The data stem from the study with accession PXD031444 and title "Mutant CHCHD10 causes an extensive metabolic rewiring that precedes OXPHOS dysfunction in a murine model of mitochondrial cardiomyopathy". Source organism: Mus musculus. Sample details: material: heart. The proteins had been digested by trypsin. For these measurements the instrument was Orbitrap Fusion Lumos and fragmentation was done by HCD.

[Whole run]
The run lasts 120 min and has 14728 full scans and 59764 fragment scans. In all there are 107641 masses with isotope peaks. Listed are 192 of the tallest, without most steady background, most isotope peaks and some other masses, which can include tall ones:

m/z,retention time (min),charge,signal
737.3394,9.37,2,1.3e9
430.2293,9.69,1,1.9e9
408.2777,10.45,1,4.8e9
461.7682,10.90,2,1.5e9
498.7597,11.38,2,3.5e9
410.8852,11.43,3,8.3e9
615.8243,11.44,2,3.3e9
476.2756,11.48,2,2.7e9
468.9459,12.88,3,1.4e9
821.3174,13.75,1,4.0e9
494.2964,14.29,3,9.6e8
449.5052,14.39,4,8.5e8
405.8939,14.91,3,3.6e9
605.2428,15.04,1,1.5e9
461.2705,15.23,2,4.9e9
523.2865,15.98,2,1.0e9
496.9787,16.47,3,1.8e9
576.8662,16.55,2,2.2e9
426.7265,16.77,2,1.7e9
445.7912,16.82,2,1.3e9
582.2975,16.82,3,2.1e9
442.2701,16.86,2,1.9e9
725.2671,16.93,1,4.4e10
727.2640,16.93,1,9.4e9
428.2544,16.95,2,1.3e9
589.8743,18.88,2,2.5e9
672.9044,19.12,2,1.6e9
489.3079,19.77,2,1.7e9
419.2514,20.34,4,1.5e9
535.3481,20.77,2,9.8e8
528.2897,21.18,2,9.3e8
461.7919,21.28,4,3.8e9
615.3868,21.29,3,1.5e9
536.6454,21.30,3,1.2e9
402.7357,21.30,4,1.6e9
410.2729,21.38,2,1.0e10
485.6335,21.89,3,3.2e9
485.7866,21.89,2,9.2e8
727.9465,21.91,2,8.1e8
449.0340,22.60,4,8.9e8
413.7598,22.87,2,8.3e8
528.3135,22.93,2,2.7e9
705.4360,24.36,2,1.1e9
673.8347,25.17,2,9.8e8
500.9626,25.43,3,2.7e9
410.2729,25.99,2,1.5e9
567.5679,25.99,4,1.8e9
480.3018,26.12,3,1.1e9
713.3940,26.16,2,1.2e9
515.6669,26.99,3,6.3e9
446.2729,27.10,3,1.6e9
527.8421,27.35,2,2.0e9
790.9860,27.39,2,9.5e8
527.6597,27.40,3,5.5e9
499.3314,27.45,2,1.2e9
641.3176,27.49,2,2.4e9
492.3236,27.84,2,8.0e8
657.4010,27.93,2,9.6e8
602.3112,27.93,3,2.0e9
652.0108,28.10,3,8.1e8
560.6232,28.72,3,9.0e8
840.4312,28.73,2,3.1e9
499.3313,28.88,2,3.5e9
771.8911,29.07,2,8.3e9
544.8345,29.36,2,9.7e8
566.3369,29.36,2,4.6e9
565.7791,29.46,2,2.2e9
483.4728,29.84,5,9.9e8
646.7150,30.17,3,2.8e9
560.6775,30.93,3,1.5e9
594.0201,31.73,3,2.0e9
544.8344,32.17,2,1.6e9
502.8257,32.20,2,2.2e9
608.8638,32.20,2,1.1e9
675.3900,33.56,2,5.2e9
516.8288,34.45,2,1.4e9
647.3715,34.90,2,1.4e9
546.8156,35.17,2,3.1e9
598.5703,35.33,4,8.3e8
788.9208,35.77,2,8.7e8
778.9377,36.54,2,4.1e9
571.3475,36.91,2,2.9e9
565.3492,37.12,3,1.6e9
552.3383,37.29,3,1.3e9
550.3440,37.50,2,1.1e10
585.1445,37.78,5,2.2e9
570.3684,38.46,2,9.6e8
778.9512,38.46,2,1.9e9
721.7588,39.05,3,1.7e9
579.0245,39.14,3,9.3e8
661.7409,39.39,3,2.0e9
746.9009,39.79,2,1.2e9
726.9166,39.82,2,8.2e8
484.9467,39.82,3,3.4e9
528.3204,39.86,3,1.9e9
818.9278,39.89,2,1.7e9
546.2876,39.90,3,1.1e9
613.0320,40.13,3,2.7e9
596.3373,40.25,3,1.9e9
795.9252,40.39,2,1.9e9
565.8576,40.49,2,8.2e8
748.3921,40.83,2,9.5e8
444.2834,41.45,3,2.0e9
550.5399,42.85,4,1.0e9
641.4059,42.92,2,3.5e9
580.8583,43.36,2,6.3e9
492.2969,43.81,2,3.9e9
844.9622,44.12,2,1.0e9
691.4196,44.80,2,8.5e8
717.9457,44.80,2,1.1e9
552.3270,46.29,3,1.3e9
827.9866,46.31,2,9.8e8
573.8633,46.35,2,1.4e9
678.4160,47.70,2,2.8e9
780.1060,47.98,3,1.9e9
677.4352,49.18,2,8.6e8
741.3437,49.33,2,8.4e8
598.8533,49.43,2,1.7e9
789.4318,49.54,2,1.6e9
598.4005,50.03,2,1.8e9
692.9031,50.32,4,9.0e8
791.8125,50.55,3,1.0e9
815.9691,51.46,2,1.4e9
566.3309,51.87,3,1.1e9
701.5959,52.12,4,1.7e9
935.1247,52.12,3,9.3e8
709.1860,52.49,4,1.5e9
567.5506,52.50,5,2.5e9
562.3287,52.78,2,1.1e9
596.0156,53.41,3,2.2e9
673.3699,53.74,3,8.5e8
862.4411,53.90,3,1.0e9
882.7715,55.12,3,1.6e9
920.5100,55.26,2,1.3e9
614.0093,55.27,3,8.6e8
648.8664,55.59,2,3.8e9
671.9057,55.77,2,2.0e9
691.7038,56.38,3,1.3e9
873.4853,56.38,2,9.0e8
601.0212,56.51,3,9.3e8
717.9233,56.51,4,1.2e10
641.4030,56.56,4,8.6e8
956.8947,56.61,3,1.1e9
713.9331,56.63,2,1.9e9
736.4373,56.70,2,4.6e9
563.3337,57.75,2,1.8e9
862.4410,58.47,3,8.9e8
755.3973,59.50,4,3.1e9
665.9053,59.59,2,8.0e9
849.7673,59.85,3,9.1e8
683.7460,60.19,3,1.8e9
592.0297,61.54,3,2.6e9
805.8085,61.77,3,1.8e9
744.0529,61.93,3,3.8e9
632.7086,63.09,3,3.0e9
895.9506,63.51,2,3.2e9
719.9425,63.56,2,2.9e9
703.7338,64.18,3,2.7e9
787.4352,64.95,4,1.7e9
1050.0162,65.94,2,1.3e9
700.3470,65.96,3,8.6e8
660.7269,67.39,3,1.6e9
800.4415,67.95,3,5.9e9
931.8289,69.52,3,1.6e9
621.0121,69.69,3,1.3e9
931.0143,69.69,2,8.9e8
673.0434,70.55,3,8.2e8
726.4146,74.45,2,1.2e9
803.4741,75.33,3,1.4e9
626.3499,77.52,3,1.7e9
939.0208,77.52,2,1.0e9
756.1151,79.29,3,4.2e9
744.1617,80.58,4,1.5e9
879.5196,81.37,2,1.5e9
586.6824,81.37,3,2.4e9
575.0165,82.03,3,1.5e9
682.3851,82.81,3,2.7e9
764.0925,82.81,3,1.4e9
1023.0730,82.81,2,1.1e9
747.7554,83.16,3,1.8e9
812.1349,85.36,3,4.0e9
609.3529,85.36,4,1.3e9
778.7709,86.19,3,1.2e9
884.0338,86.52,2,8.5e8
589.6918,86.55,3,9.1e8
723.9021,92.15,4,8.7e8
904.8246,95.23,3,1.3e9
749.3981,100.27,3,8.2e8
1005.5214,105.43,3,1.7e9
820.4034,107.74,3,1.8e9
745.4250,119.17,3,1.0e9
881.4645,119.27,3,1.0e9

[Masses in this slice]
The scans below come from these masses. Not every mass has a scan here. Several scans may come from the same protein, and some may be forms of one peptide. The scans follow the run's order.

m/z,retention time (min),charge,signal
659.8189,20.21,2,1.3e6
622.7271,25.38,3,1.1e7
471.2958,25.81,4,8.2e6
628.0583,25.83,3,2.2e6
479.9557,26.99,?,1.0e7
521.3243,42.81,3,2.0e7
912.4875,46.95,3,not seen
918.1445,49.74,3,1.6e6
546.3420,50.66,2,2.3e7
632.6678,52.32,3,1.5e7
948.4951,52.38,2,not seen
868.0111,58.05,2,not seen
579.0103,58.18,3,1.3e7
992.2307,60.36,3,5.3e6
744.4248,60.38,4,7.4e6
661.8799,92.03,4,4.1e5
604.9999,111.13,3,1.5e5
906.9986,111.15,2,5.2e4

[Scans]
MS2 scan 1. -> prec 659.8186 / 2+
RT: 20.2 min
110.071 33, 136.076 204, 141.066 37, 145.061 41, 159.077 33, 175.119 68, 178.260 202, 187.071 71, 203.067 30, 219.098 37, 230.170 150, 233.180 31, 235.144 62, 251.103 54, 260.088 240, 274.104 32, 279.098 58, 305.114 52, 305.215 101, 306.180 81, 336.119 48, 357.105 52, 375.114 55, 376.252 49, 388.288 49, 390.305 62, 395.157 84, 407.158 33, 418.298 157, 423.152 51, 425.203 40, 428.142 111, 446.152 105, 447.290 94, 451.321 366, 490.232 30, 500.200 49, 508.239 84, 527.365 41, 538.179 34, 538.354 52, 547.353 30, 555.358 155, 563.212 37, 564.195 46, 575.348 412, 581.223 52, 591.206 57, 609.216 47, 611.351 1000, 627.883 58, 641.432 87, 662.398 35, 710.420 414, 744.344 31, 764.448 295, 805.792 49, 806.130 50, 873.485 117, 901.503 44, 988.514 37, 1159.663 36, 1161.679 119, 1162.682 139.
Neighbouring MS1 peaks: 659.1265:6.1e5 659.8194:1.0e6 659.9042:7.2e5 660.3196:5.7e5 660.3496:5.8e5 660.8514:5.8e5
Assigned peaks: y1+ +K[TMTpro] (451.321); y2+ +C[Carbamidomethyl] (611.351); y3+ +V (710.420); y4+ +Y (873.485); y5+ +D (988.514); b2+ +AD (187.071); b3+ +S (274.104); b5+ +GD (446.152); b6+ +Y (609.216); b5-H2O+ (428.142); b6-H2O+ (591.206); a2+ (159.077); a6+ (581.223); internal DSG (260.088); internal GDY (336.119); internal DSGD (375.114); internal SGDY (423.152); imm. Y (136.076); intact tag (305.215)
First choice: ADSGDYVC[Carbamidomethyl]K[TMTpro]
ID confidence: 99%
Source protein: Titin (Ttn, A2ASS6)

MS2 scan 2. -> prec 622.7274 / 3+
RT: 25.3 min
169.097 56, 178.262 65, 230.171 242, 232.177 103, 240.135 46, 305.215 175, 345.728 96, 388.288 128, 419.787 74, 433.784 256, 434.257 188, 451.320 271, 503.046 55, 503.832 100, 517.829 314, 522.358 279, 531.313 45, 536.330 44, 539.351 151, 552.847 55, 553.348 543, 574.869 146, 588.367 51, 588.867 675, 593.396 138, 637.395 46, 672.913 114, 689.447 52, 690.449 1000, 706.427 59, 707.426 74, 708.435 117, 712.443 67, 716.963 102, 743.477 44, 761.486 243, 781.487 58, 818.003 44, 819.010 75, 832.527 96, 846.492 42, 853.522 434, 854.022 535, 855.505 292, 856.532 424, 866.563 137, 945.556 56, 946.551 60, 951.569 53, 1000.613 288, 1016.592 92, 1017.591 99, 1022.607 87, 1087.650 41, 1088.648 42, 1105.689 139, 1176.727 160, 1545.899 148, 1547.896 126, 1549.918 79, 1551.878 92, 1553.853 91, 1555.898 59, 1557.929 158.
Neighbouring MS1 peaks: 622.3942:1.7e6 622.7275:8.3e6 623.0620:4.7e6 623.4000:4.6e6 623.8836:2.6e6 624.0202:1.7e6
Assigned peaks: y1+ +K[TMTpro] (451.320); y2+ +A (522.358); y3+ +A (593.396); y4+ +P (690.449); y4++ (345.728); y5+ +A (761.486); y6+ +A (832.527); y8+ +PA (1000.613); y9++ +K[TMTpro] (716.963); b1+ +[TMTpro]-E (434.257); b2+ +K[TMTpro] (866.563); b2++ (433.784); b4++ +PA (517.829); b5+ +A (1105.689); b5++ (553.348); b6+ +A (1176.727); b6++ (588.867); b7++ +P (637.395); b8++ +A (672.913); b9++ +A (708.435); internal PA (169.097); internal PAA (240.135); intact tag (305.215)
First choice: [TMTpro]-EK[TMTpro]PAAAPAAK[TMTpro]
ID confidence: 99%
Source protein: Titin (Ttn, A2ASS6)

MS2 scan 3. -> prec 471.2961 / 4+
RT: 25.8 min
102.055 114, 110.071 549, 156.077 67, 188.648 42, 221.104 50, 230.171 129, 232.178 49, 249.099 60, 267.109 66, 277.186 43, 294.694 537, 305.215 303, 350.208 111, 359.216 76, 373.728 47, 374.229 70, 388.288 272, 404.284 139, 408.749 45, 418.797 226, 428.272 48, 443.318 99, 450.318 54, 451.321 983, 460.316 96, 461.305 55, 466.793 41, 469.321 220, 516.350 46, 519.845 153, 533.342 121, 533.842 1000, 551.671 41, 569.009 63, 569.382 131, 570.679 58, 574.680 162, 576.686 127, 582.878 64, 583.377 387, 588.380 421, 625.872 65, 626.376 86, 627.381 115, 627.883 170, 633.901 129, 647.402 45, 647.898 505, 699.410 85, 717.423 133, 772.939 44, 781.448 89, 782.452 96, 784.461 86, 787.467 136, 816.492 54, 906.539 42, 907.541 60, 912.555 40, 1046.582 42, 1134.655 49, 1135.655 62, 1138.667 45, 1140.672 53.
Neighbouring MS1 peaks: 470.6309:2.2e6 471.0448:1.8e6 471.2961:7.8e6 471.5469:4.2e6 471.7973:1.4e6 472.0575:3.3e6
Assigned peaks: y1+ +K[TMTpro] (451.321); y2+ +H (588.380); y2++ (294.694); y3+ +E (717.423); y3++ (359.216); y4+ +V (816.492); y4++ (408.749); y6+ +TE (1046.582); b1+ +[TMTpro]-V (404.284); b2++ +K[TMTpro] (418.797); b3++ +T (469.321); b4++ +E (533.842); b5++ +V (583.377); b6++ +E (647.898); y3-H2O+ (699.410); y3-H2O++ (350.208); b3-H2O++ (460.316); p-H2O++++ (466.793); internal EH-H2O (249.099); internal EH (267.109); imm. E (102.055); imm. H (110.071); intact tag (305.215)
First choice: [TMTpro]-VK[TMTpro]TEVEHK[TMTpro]
ID confidence: 99%
Source protein: Titin (Ttn, A2ASS6)

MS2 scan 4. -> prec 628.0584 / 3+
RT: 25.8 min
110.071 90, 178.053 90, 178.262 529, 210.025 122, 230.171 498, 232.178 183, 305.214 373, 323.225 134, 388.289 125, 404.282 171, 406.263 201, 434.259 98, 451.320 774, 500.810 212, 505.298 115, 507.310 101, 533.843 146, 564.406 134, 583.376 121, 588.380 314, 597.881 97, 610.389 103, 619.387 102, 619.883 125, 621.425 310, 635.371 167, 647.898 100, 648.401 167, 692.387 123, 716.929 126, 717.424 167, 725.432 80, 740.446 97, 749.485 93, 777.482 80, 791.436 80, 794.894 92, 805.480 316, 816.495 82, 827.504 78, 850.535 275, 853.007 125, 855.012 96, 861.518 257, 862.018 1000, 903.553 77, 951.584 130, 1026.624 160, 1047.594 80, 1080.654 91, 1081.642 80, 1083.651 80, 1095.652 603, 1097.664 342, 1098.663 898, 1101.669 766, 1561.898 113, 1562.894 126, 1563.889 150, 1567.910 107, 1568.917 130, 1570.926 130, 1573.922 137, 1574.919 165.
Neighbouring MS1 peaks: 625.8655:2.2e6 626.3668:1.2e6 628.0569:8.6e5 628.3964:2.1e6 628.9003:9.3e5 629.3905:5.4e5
Same neutral mass as scan 3, in a different charge state and at about the same time. Recurring here: scan 3's b1+, b4++, b5++, b6++, y1+, y2+, y3+ and y4+.
Assigned peaks: y1+ +K[TMTpro] (451.320); y2+ +H (588.380); y3+ +E (717.424); y4+ +V (816.495); b1+ +[TMTpro]-V (404.282); b4++ +K[TMTpro]TE (533.843); b5++ +V (583.376); b6++ +E (647.898); imm. H (110.071); intact tag (305.214)
First choice: [TMTpro]-VK[TMTpro]TEVEHK[TMTpro]
ID confidence: 90%
Source protein: Titin (Ttn, A2ASS6)

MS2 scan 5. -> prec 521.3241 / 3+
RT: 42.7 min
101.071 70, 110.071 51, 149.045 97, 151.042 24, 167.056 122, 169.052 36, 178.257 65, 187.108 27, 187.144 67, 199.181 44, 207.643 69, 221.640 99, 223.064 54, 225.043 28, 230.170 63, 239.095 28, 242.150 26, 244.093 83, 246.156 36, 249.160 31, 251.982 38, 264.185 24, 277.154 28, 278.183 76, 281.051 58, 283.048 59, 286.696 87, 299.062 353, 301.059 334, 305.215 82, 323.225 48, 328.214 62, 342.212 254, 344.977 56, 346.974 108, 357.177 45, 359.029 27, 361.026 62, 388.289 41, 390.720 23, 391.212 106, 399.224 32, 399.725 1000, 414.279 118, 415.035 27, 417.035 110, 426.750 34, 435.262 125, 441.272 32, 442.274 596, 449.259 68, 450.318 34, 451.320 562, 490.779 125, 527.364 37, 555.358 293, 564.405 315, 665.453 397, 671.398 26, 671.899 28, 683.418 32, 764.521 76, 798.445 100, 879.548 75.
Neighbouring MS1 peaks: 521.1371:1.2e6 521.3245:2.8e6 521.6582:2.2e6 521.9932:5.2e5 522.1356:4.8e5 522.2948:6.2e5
Assigned peaks: y1+ +K[TMTpro] (451.320); y2+ +L (564.405); y3+ +T (665.453); y4+ +V (764.521); y5+ +D (879.548); b1+ +[TMTpro]-H (442.274); b1++ (221.640); b2+ +L (555.358); b2++ (278.183); b3+ +Q (683.418); b3++ (342.212); b4+ +D (798.445); b4++ (399.725); b5++ +V (449.259); b4-H2O++ (390.720); b4-NH3++ (391.212); b6-H2O++ (490.779); a1+ (414.279); a2+ (527.364); internal LQ (242.150); internal QD (244.093); internal LQD (357.177); imm. Q (101.071); imm. H (110.071); intact tag (305.215)
First choice: [TMTpro]-HLQDVTLK[TMTpro]
ID confidence: 99%
Source protein: Titin (Ttn, A2ASS6)

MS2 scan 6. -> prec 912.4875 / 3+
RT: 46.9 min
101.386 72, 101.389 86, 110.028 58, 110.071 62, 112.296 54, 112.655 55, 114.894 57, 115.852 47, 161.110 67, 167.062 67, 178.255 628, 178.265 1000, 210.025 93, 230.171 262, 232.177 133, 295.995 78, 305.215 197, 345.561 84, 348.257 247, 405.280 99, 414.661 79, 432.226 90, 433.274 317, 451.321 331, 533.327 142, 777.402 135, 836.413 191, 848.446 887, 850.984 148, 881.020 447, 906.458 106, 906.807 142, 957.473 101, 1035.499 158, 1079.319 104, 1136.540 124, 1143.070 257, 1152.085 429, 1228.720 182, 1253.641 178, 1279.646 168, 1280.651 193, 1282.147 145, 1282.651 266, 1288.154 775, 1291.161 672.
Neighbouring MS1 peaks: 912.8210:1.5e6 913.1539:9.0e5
Assigned peaks: y1+ +K[TMTpro] (451.321); y11++ (850.984); y16++ (1152.085); b1+ +[TMTpro]-Q (433.274); b4+ +SQE (777.402); b5+ +E (906.458); b6+ +E (1035.499); b7+ +T (1136.540); b11++ (836.413); b13++ +IE (957.473); b16++ +ELE (1143.070); a1+ (405.280); p-NH3+++ (906.807); imm. H (110.071); intact tag (305.215)
First choice: [TMTpro]-QSQEEETHRLEIEELEK[TMTpro]
ID confidence: 99%
Source protein: Titin (Ttn, A2ASS6)

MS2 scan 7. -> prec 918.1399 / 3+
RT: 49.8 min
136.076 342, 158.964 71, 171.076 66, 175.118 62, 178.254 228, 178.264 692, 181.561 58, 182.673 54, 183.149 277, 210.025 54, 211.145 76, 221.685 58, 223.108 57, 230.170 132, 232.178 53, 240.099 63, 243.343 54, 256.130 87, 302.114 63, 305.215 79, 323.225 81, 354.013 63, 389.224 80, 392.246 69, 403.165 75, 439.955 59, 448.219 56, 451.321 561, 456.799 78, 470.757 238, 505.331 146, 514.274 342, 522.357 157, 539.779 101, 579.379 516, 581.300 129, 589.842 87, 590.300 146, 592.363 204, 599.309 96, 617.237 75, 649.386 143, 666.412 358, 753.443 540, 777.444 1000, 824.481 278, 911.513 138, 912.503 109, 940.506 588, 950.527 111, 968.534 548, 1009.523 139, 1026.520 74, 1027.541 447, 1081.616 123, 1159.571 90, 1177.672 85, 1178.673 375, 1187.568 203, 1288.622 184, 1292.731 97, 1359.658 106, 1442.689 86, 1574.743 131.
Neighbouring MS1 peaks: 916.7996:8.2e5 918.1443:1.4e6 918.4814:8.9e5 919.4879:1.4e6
Assigned peaks: y1+ +K[TMTpro] (451.321); y2+ +A (522.357); y3+ +G (579.379); y4+ +S (666.412); y5+ +S (753.443); y6+ +A (824.481); y7+ +S (911.513); y8+ +G (968.534); y9+ +I (1081.616); y10+ +P (1178.673); y10++ (589.842); b1+ +[TMTpro]-S (392.246); b2+ +L (505.331); b3+ +S (592.363); b4+ +G (649.386); b5+ +Q (777.444); b6+ +Y (940.506); b7+ +S (1027.541); b8+ +C[Carbamidomethyl] (1187.568); b9+ +T (1288.622); b10+ +A (1359.658); b12+ +TN (1574.743); y8-H2O+ (950.527); b7-H2O+ (1009.523); b11-H2O+ (1442.689); a8+ (1159.571); internal PI-CO (183.149); internal PI (211.145); imm. Y (136.076); intact tag (305.215)
First choice: [TMTpro]-SLSGQYSC[Carbamidomethyl]TATNPIGSASSGAK[TMTpro]
ID confidence: 99%
Source protein: Titin (Ttn, A2ASS6)

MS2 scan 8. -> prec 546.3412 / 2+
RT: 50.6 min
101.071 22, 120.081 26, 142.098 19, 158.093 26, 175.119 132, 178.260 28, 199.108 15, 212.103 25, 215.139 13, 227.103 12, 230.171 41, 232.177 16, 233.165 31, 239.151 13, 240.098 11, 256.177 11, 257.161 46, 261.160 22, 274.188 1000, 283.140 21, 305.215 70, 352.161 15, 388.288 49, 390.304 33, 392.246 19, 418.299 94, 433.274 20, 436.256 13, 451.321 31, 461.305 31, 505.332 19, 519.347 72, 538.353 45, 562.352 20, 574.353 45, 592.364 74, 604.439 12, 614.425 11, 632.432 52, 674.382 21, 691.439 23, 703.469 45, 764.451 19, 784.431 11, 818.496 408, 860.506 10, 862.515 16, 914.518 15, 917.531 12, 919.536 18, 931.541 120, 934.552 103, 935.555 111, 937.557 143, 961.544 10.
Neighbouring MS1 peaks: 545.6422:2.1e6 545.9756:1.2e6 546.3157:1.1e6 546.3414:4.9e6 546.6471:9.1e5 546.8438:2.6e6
Assigned peaks: y1+ +R (175.119); y2+ +V (274.188); y6+ (674.382); b1+ +[TMTpro]-L (418.299); b2+ +T (519.347); b3+ +I (632.432); b4+ +A (703.469); b5+ +D (818.496); y1-NH3+ (158.093); y2-H2O+ (256.177); y2-NH3+ (257.161); b3-H2O+ (614.425); a1+ (390.304); a3+ (604.439); internal TI (215.139); intact tag (305.215)
First choice: [TMTpro]-LTIADVR
ID confidence: 98%
Source protein: Titin (Ttn, A2ASS6)

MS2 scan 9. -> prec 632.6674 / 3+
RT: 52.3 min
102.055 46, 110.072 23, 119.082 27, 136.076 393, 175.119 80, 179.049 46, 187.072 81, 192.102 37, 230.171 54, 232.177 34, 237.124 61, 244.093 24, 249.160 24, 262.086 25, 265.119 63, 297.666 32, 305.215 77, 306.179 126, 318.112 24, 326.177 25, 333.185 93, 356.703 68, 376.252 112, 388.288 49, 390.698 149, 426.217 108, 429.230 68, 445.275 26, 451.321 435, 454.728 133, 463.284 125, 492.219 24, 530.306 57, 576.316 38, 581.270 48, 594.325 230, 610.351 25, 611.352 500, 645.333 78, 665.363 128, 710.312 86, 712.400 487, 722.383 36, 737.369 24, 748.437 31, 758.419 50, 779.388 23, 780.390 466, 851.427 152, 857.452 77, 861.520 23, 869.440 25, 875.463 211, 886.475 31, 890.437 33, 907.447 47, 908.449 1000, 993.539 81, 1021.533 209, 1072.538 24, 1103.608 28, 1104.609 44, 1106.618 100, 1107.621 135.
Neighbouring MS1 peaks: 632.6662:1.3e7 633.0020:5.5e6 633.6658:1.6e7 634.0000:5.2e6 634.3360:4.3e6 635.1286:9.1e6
Assigned peaks: y1+ +K[TMTpro] (451.321); y2+ +C[Carbamidomethyl] (611.352); y2++ (306.179); y3+ +T (712.400); y3++ (356.703); y4+ +Y (875.463); b1+ +[TMTpro]-A (376.252); b2+ +S (463.284); b3+ +M (594.325); b4+ +A (665.363); b5+ +D (780.390); b6+ +A (851.427); b7+ +G (908.449); b8+ +L (1021.533); y2-NH3++ (297.666); y4-H2O+ (857.452); y4-H2O++ (429.230); b2-H2O+ (445.275); b3-H2O+ (576.316); b7-H2O+ (890.437); a8+ (993.539); internal AD (187.072); internal YT-CO (237.124); internal DAG (244.093); internal TC[Carbamidomethyl] (262.086); internal YT (265.119); internal MAD (318.112); imm. Y (136.076); intact tag (305.215)
First choice: [TMTpro]-ASMADAGLYTC[Carbamidomethyl]K[TMTpro]
ID confidence: 99%
Source protein: Titin (Ttn, A2ASS6)

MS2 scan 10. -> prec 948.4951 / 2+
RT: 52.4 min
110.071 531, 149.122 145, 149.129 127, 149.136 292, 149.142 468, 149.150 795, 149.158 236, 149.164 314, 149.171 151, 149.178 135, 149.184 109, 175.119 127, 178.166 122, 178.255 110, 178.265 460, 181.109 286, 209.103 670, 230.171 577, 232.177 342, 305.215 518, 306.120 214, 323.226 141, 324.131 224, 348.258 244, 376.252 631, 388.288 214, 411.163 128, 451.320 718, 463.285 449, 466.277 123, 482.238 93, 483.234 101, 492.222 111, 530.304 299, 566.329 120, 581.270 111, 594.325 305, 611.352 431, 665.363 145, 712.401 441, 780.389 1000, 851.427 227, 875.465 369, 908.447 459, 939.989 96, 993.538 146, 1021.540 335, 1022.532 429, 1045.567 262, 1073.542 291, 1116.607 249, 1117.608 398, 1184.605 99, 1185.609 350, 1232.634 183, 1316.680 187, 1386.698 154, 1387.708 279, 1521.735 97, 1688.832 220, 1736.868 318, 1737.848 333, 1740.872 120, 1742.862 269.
The same neutral mass as scan 9, at another charge and at about the same time. Shared peaks include scan 9's b5+, b6+, b7+, b8+, y1+, y2+, y3+ and y4+.
Assigned peaks: y1+ +K[TMTpro] (451.320); y2+ +C[Carbamidomethyl] (611.352); y3+ +T (712.401); y4+ +Y (875.465); y6+ +GL (1045.567); y7+ +A (1116.607); b1+ +[TMTpro]-A (376.252); b2+ +S (463.285); b3+ +M (594.325); b4+ +A (665.363); b5+ +D (780.389); b6+ +A (851.427); b7+ +G (908.447); b8+ +L (1021.540); b9+ +Y (1184.605); a1+ (348.258); a3+ (566.329); a8+ (993.538); p-NH3++ (939.989); intact tag (305.215)
First choice: [TMTpro]-ASMADAGLYTC[Carbamidomethyl]K[TMTpro]
ID confidence: 99%
Source protein: Titin (Ttn, A2ASS6)

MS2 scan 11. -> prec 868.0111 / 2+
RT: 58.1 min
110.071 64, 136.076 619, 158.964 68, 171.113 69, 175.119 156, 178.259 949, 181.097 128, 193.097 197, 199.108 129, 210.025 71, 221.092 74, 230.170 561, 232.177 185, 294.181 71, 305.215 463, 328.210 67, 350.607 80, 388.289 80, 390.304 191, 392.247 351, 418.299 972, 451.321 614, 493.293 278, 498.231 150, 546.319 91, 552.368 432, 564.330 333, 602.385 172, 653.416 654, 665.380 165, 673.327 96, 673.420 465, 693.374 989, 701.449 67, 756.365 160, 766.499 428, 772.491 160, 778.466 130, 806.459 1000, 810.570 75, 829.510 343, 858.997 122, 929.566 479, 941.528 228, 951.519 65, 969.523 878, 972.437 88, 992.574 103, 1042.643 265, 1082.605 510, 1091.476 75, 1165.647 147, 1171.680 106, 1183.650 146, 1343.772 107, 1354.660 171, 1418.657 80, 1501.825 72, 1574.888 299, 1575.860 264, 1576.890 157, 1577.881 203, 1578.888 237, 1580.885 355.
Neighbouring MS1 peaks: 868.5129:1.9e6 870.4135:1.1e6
Assigned peaks: y1+ +K[TMTpro] (451.321); y2+ +T (552.368); y3+ +T (653.416); y4+ +L (766.499); y5+ +Y (929.566); y6+ +L (1042.643); y7+ +E (1171.680); y9+ +TA (1343.772); b1+ +[TMTpro]-S (392.247); b2+ +T (493.293); b3+ +A (564.330); b4+ +E (693.374); b5+ +L (806.459); b6+ +Y (969.523); b7+ +L (1082.605); b8+ +T (1183.650); b3-H2O+ (546.319); b6-H2O+ (951.519); b8-H2O+ (1165.647); a4+ (665.380); a5+ (778.466); a6+ (941.528); p-H2O++ (858.997); imm. Y (136.076); intact tag (305.215)
First choice: [TMTpro]-STAELYLTTK[TMTpro]
ID confidence: 99%
Source protein: Titin (Ttn, A2ASS6)

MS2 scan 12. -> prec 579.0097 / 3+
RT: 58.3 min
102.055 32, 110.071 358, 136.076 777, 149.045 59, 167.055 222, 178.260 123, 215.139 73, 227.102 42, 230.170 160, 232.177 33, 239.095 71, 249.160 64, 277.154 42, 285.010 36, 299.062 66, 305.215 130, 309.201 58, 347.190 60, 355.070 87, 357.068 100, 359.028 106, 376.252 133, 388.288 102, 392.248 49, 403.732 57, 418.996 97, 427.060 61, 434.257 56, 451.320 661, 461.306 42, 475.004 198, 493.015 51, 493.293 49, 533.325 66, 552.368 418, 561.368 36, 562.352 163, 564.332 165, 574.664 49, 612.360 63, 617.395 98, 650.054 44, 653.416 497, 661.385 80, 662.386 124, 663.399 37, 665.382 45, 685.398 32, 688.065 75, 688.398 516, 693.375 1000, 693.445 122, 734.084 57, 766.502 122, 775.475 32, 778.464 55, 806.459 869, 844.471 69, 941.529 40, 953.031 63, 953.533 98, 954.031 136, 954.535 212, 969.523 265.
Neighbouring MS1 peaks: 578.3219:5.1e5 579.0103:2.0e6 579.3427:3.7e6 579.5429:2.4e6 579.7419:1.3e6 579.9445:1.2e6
Same neutral mass as scan 11, in a different charge state and at about the same time. Shared peaks include that scan's b3+, b4+, b5+, b6+, y1+, y2+, y3+ and y4+.
Assigned peaks: y1+ +K[TMTpro] (451.320); y2+ +T (552.368); y3+ +T (653.416); y4+ +L (766.502); b1+ +[TMTpro]-S (392.248); b2+ +T (493.293); b3+ +A (564.332); b4+ +E (693.375); b5+ +L (806.459); b6+ +Y (969.523); a4+ (665.382); a5+ (778.464); a6+ (941.529); internal LT (215.139); internal LY-CO (249.160); internal LY (277.154); imm. E (102.055); imm. Y (136.076); intact tag (305.215)
First choice: [TMTpro]-STAELYLTTK[TMTpro]
ID confidence: 99%
Source protein: Titin (Ttn, A2ASS6)

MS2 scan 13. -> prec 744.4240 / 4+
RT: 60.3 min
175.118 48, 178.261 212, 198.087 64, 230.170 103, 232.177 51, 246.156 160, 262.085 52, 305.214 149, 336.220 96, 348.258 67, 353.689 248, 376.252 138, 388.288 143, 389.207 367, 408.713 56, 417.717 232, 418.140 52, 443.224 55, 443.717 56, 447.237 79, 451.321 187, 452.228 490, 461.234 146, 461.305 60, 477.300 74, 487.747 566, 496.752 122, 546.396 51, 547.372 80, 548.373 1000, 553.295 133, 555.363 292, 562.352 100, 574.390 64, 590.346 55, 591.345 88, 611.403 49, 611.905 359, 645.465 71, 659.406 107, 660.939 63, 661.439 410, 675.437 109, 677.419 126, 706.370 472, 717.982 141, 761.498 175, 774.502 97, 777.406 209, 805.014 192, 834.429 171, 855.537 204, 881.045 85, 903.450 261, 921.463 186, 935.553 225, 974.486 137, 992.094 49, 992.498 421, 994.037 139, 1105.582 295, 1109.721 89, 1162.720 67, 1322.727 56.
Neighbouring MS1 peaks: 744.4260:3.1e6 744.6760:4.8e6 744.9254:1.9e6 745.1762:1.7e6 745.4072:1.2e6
Assigned peaks: y1+ +K[TMTpro] (451.321); y2+ +P (548.373); y3+ +E (677.419); y4+ +K[TMTpro] (1109.721); y4++ (555.363); y5++ +I (611.905); y6++ +V (661.439); y7++ +I (717.982); y8++ +S (761.498); y9++ +S (805.014); y10++ +T (855.537); y11++ +C[Carbamidomethyl] (935.553); y12++ +L (992.094); b1+ +[TMTpro]-A (376.252); b2+ +T (477.300); b3+ +N (591.345); b4+ +D (706.370); b5+ +A (777.406); b6+ +G (834.429); b7+ +S (921.463); b8+ +A (992.498); b9+ +L (1105.582); y3-H2O+ (659.406); b7-H2O+ (903.450); b8-H2O+ (974.486); a1+ (348.258); internal C[Carbamidomethyl]T (262.085); internal IK[TMTpro] (546.396); internal K[TMTpro]E (562.352); internal VIK[TMTpro] (645.465); internal IK[TMTpro]E (675.437); internal VIK[TMTpro]E (774.502); intact tag (305.214)
First choice: [TMTpro]-ATNDAGSALC[Carbamidomethyl]TSSIVIK[TMTpro]EPK[TMTpro]
ID confidence: 99%
Source protein: Titin (Ttn, A2ASS6)

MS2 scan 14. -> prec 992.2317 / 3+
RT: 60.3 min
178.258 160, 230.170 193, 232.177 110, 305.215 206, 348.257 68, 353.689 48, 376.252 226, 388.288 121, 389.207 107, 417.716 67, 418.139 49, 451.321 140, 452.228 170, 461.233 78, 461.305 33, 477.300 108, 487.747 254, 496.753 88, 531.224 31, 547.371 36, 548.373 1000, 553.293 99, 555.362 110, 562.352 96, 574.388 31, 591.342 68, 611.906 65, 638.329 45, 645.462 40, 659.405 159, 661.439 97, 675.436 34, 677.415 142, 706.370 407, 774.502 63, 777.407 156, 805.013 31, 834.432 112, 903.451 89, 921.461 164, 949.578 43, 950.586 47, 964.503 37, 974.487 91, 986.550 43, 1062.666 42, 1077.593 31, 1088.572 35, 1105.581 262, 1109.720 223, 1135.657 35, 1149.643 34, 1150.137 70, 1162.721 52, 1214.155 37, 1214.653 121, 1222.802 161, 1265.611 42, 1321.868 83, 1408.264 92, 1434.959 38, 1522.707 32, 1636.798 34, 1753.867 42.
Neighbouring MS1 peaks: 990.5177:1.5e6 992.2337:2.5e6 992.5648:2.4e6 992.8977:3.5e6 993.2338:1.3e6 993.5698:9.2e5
The same neutral mass as scan 13, in a different charge state and at about the same time. Shared peaks include that scan's y1+, y2+, y3+, y4+, y4++, y5++, y6++ and y9++.
Assigned peaks: y1+ +K[TMTpro] (451.321); y2+ +P (548.373); y3+ +E (677.415); y4+ +K[TMTpro] (1109.720); y4++ (555.362); y5+ +I (1222.802); y5++ (611.906); y6+ +V (1321.868); y6++ (661.439); y7+ +I (1434.959); y9++ +SS (805.013); b1+ +[TMTpro]-A (376.252); b2+ +T (477.300); b3+ +N (591.342); b4+ +D (706.370); b5+ +A (777.407); b6+ +G (834.432); b7+ +S (921.461); b9+ +AL (1105.581); b10+ +C[Carbamidomethyl] (1265.611); b17++ (1149.643); b18++ +E (1214.155); y3-H2O+ (659.405); b7-H2O+ (903.451); b8-H2O+ (974.487); b13-H2O+ (1522.707); a1+ (348.257); a9+ (1077.593); p-NH3+++ (986.550); internal K[TMTpro]E (562.352); internal VIK[TMTpro] (645.462); internal IK[TMTpro]E (675.436); internal VIK[TMTpro]E (774.502); intact tag (305.215); b17++ 13C (1150.137)
First choice: [TMTpro]-ATNDAGSALC[Carbamidomethyl]TSSIVIK[TMTpro]EPK[TMTpro]
ID confidence: 99%
Source protein: Titin (Ttn, A2ASS6)

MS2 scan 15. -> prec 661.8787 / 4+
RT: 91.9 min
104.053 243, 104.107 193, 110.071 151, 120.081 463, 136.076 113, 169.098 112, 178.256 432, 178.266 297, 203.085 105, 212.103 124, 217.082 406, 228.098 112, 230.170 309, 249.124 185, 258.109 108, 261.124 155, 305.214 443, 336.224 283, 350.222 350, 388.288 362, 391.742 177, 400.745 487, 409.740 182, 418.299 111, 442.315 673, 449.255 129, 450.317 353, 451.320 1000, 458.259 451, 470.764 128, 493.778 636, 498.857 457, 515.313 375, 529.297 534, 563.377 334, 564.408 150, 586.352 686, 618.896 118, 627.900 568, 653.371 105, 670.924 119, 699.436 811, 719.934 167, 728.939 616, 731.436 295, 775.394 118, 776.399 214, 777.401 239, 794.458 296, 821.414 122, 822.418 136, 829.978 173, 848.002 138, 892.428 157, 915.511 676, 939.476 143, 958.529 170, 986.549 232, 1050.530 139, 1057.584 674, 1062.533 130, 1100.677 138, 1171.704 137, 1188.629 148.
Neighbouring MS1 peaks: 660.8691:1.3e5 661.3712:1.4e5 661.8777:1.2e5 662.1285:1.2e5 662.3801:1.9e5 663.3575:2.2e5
Assigned peaks: -
First choice: unidentified

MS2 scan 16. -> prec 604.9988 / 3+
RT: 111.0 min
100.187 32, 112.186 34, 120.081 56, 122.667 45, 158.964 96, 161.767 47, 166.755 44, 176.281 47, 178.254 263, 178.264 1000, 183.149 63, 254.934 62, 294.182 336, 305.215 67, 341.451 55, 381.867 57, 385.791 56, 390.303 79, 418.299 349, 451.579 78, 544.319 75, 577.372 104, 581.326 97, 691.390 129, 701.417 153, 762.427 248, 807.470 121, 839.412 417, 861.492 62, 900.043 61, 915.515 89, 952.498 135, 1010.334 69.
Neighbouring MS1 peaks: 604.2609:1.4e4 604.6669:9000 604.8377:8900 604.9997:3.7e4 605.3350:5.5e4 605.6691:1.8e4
Assigned peaks: y4+ (544.319); y5+ +F (691.390); y6+ +A (762.427); y7+ +V (861.492); b2+ +[TMTpro]-EF (581.326); b4+ +EE (839.412); b5+ +L (952.498); imm. F (120.081); intact tag (305.215)
First choice: [TMTpro]-EFEELVAFIQQR
ID confidence: 99%
Source protein: Titin (Ttn, A2ASS6)

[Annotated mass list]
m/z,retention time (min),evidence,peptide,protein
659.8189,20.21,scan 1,ADSGDYVC[Carbamidomethyl]K[TMTpro],Ttn
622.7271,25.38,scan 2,[TMTpro]-EK[TMTpro]PAAAPAAK[TMTpro],Ttn
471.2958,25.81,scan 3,[TMTpro]-VK[TMTpro]TEVEHK[TMTpro],Ttn
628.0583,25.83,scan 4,[TMTpro]-VK[TMTpro]TEVEHK[TMTpro],Ttn
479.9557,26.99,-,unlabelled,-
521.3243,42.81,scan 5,[TMTpro]-HLQDVTLK[TMTpro],Ttn
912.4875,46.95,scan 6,[TMTpro]-QSQEEETHRLEIEELEK[TMTpro],Ttn
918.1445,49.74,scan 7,[TMTpro]-SLSGQYSC[Carbamidomethyl]TATNPIGSASSGAK[TMTpro],Ttn
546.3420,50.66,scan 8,[TMTpro]-LTIADVR,Ttn
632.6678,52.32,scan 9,[TMTpro]-ASMADAGLYTC[Carbamidomethyl]K[TMTpro],Ttn
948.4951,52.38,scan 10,[TMTpro]-ASMADAGLYTC[Carbamidomethyl]K[TMTpro],Ttn
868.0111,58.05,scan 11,[TMTpro]-STAELYLTTK[TMTpro],Ttn
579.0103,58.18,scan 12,[TMTpro]-STAELYLTTK[TMTpro],Ttn
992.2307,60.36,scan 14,[TMTpro]-ATNDAGSALC[Carbamidomethyl]TSSIVIK[TMTpro]EPK[TMTpro],Ttn
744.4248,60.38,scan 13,[TMTpro]-ATNDAGSALC[Carbamidomethyl]TSSIVIK[TMTpro]EPK[TMTpro],Ttn
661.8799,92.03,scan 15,unlabelled,-
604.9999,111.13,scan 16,[TMTpro]-EFEELVAFIQQR,Ttn
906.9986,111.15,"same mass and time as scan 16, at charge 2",[TMTpro]-EFEELVAFIQQR,Ttn

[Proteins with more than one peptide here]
- Scans 1, 2, 3, 4, 5, 6, 7, 8, 9, 10, 11, 12, 13, 14 and 16: 11 peptides of Titin (Ttn, A2ASS6). These scans cover residues 9010-9031, 9200-9231, 9299-9307, 9325-9334, 9503-9519, 9526-9537, 9638-9645, 9678-9685, 9689-9695 and 9805-9814 of its 35213 residues.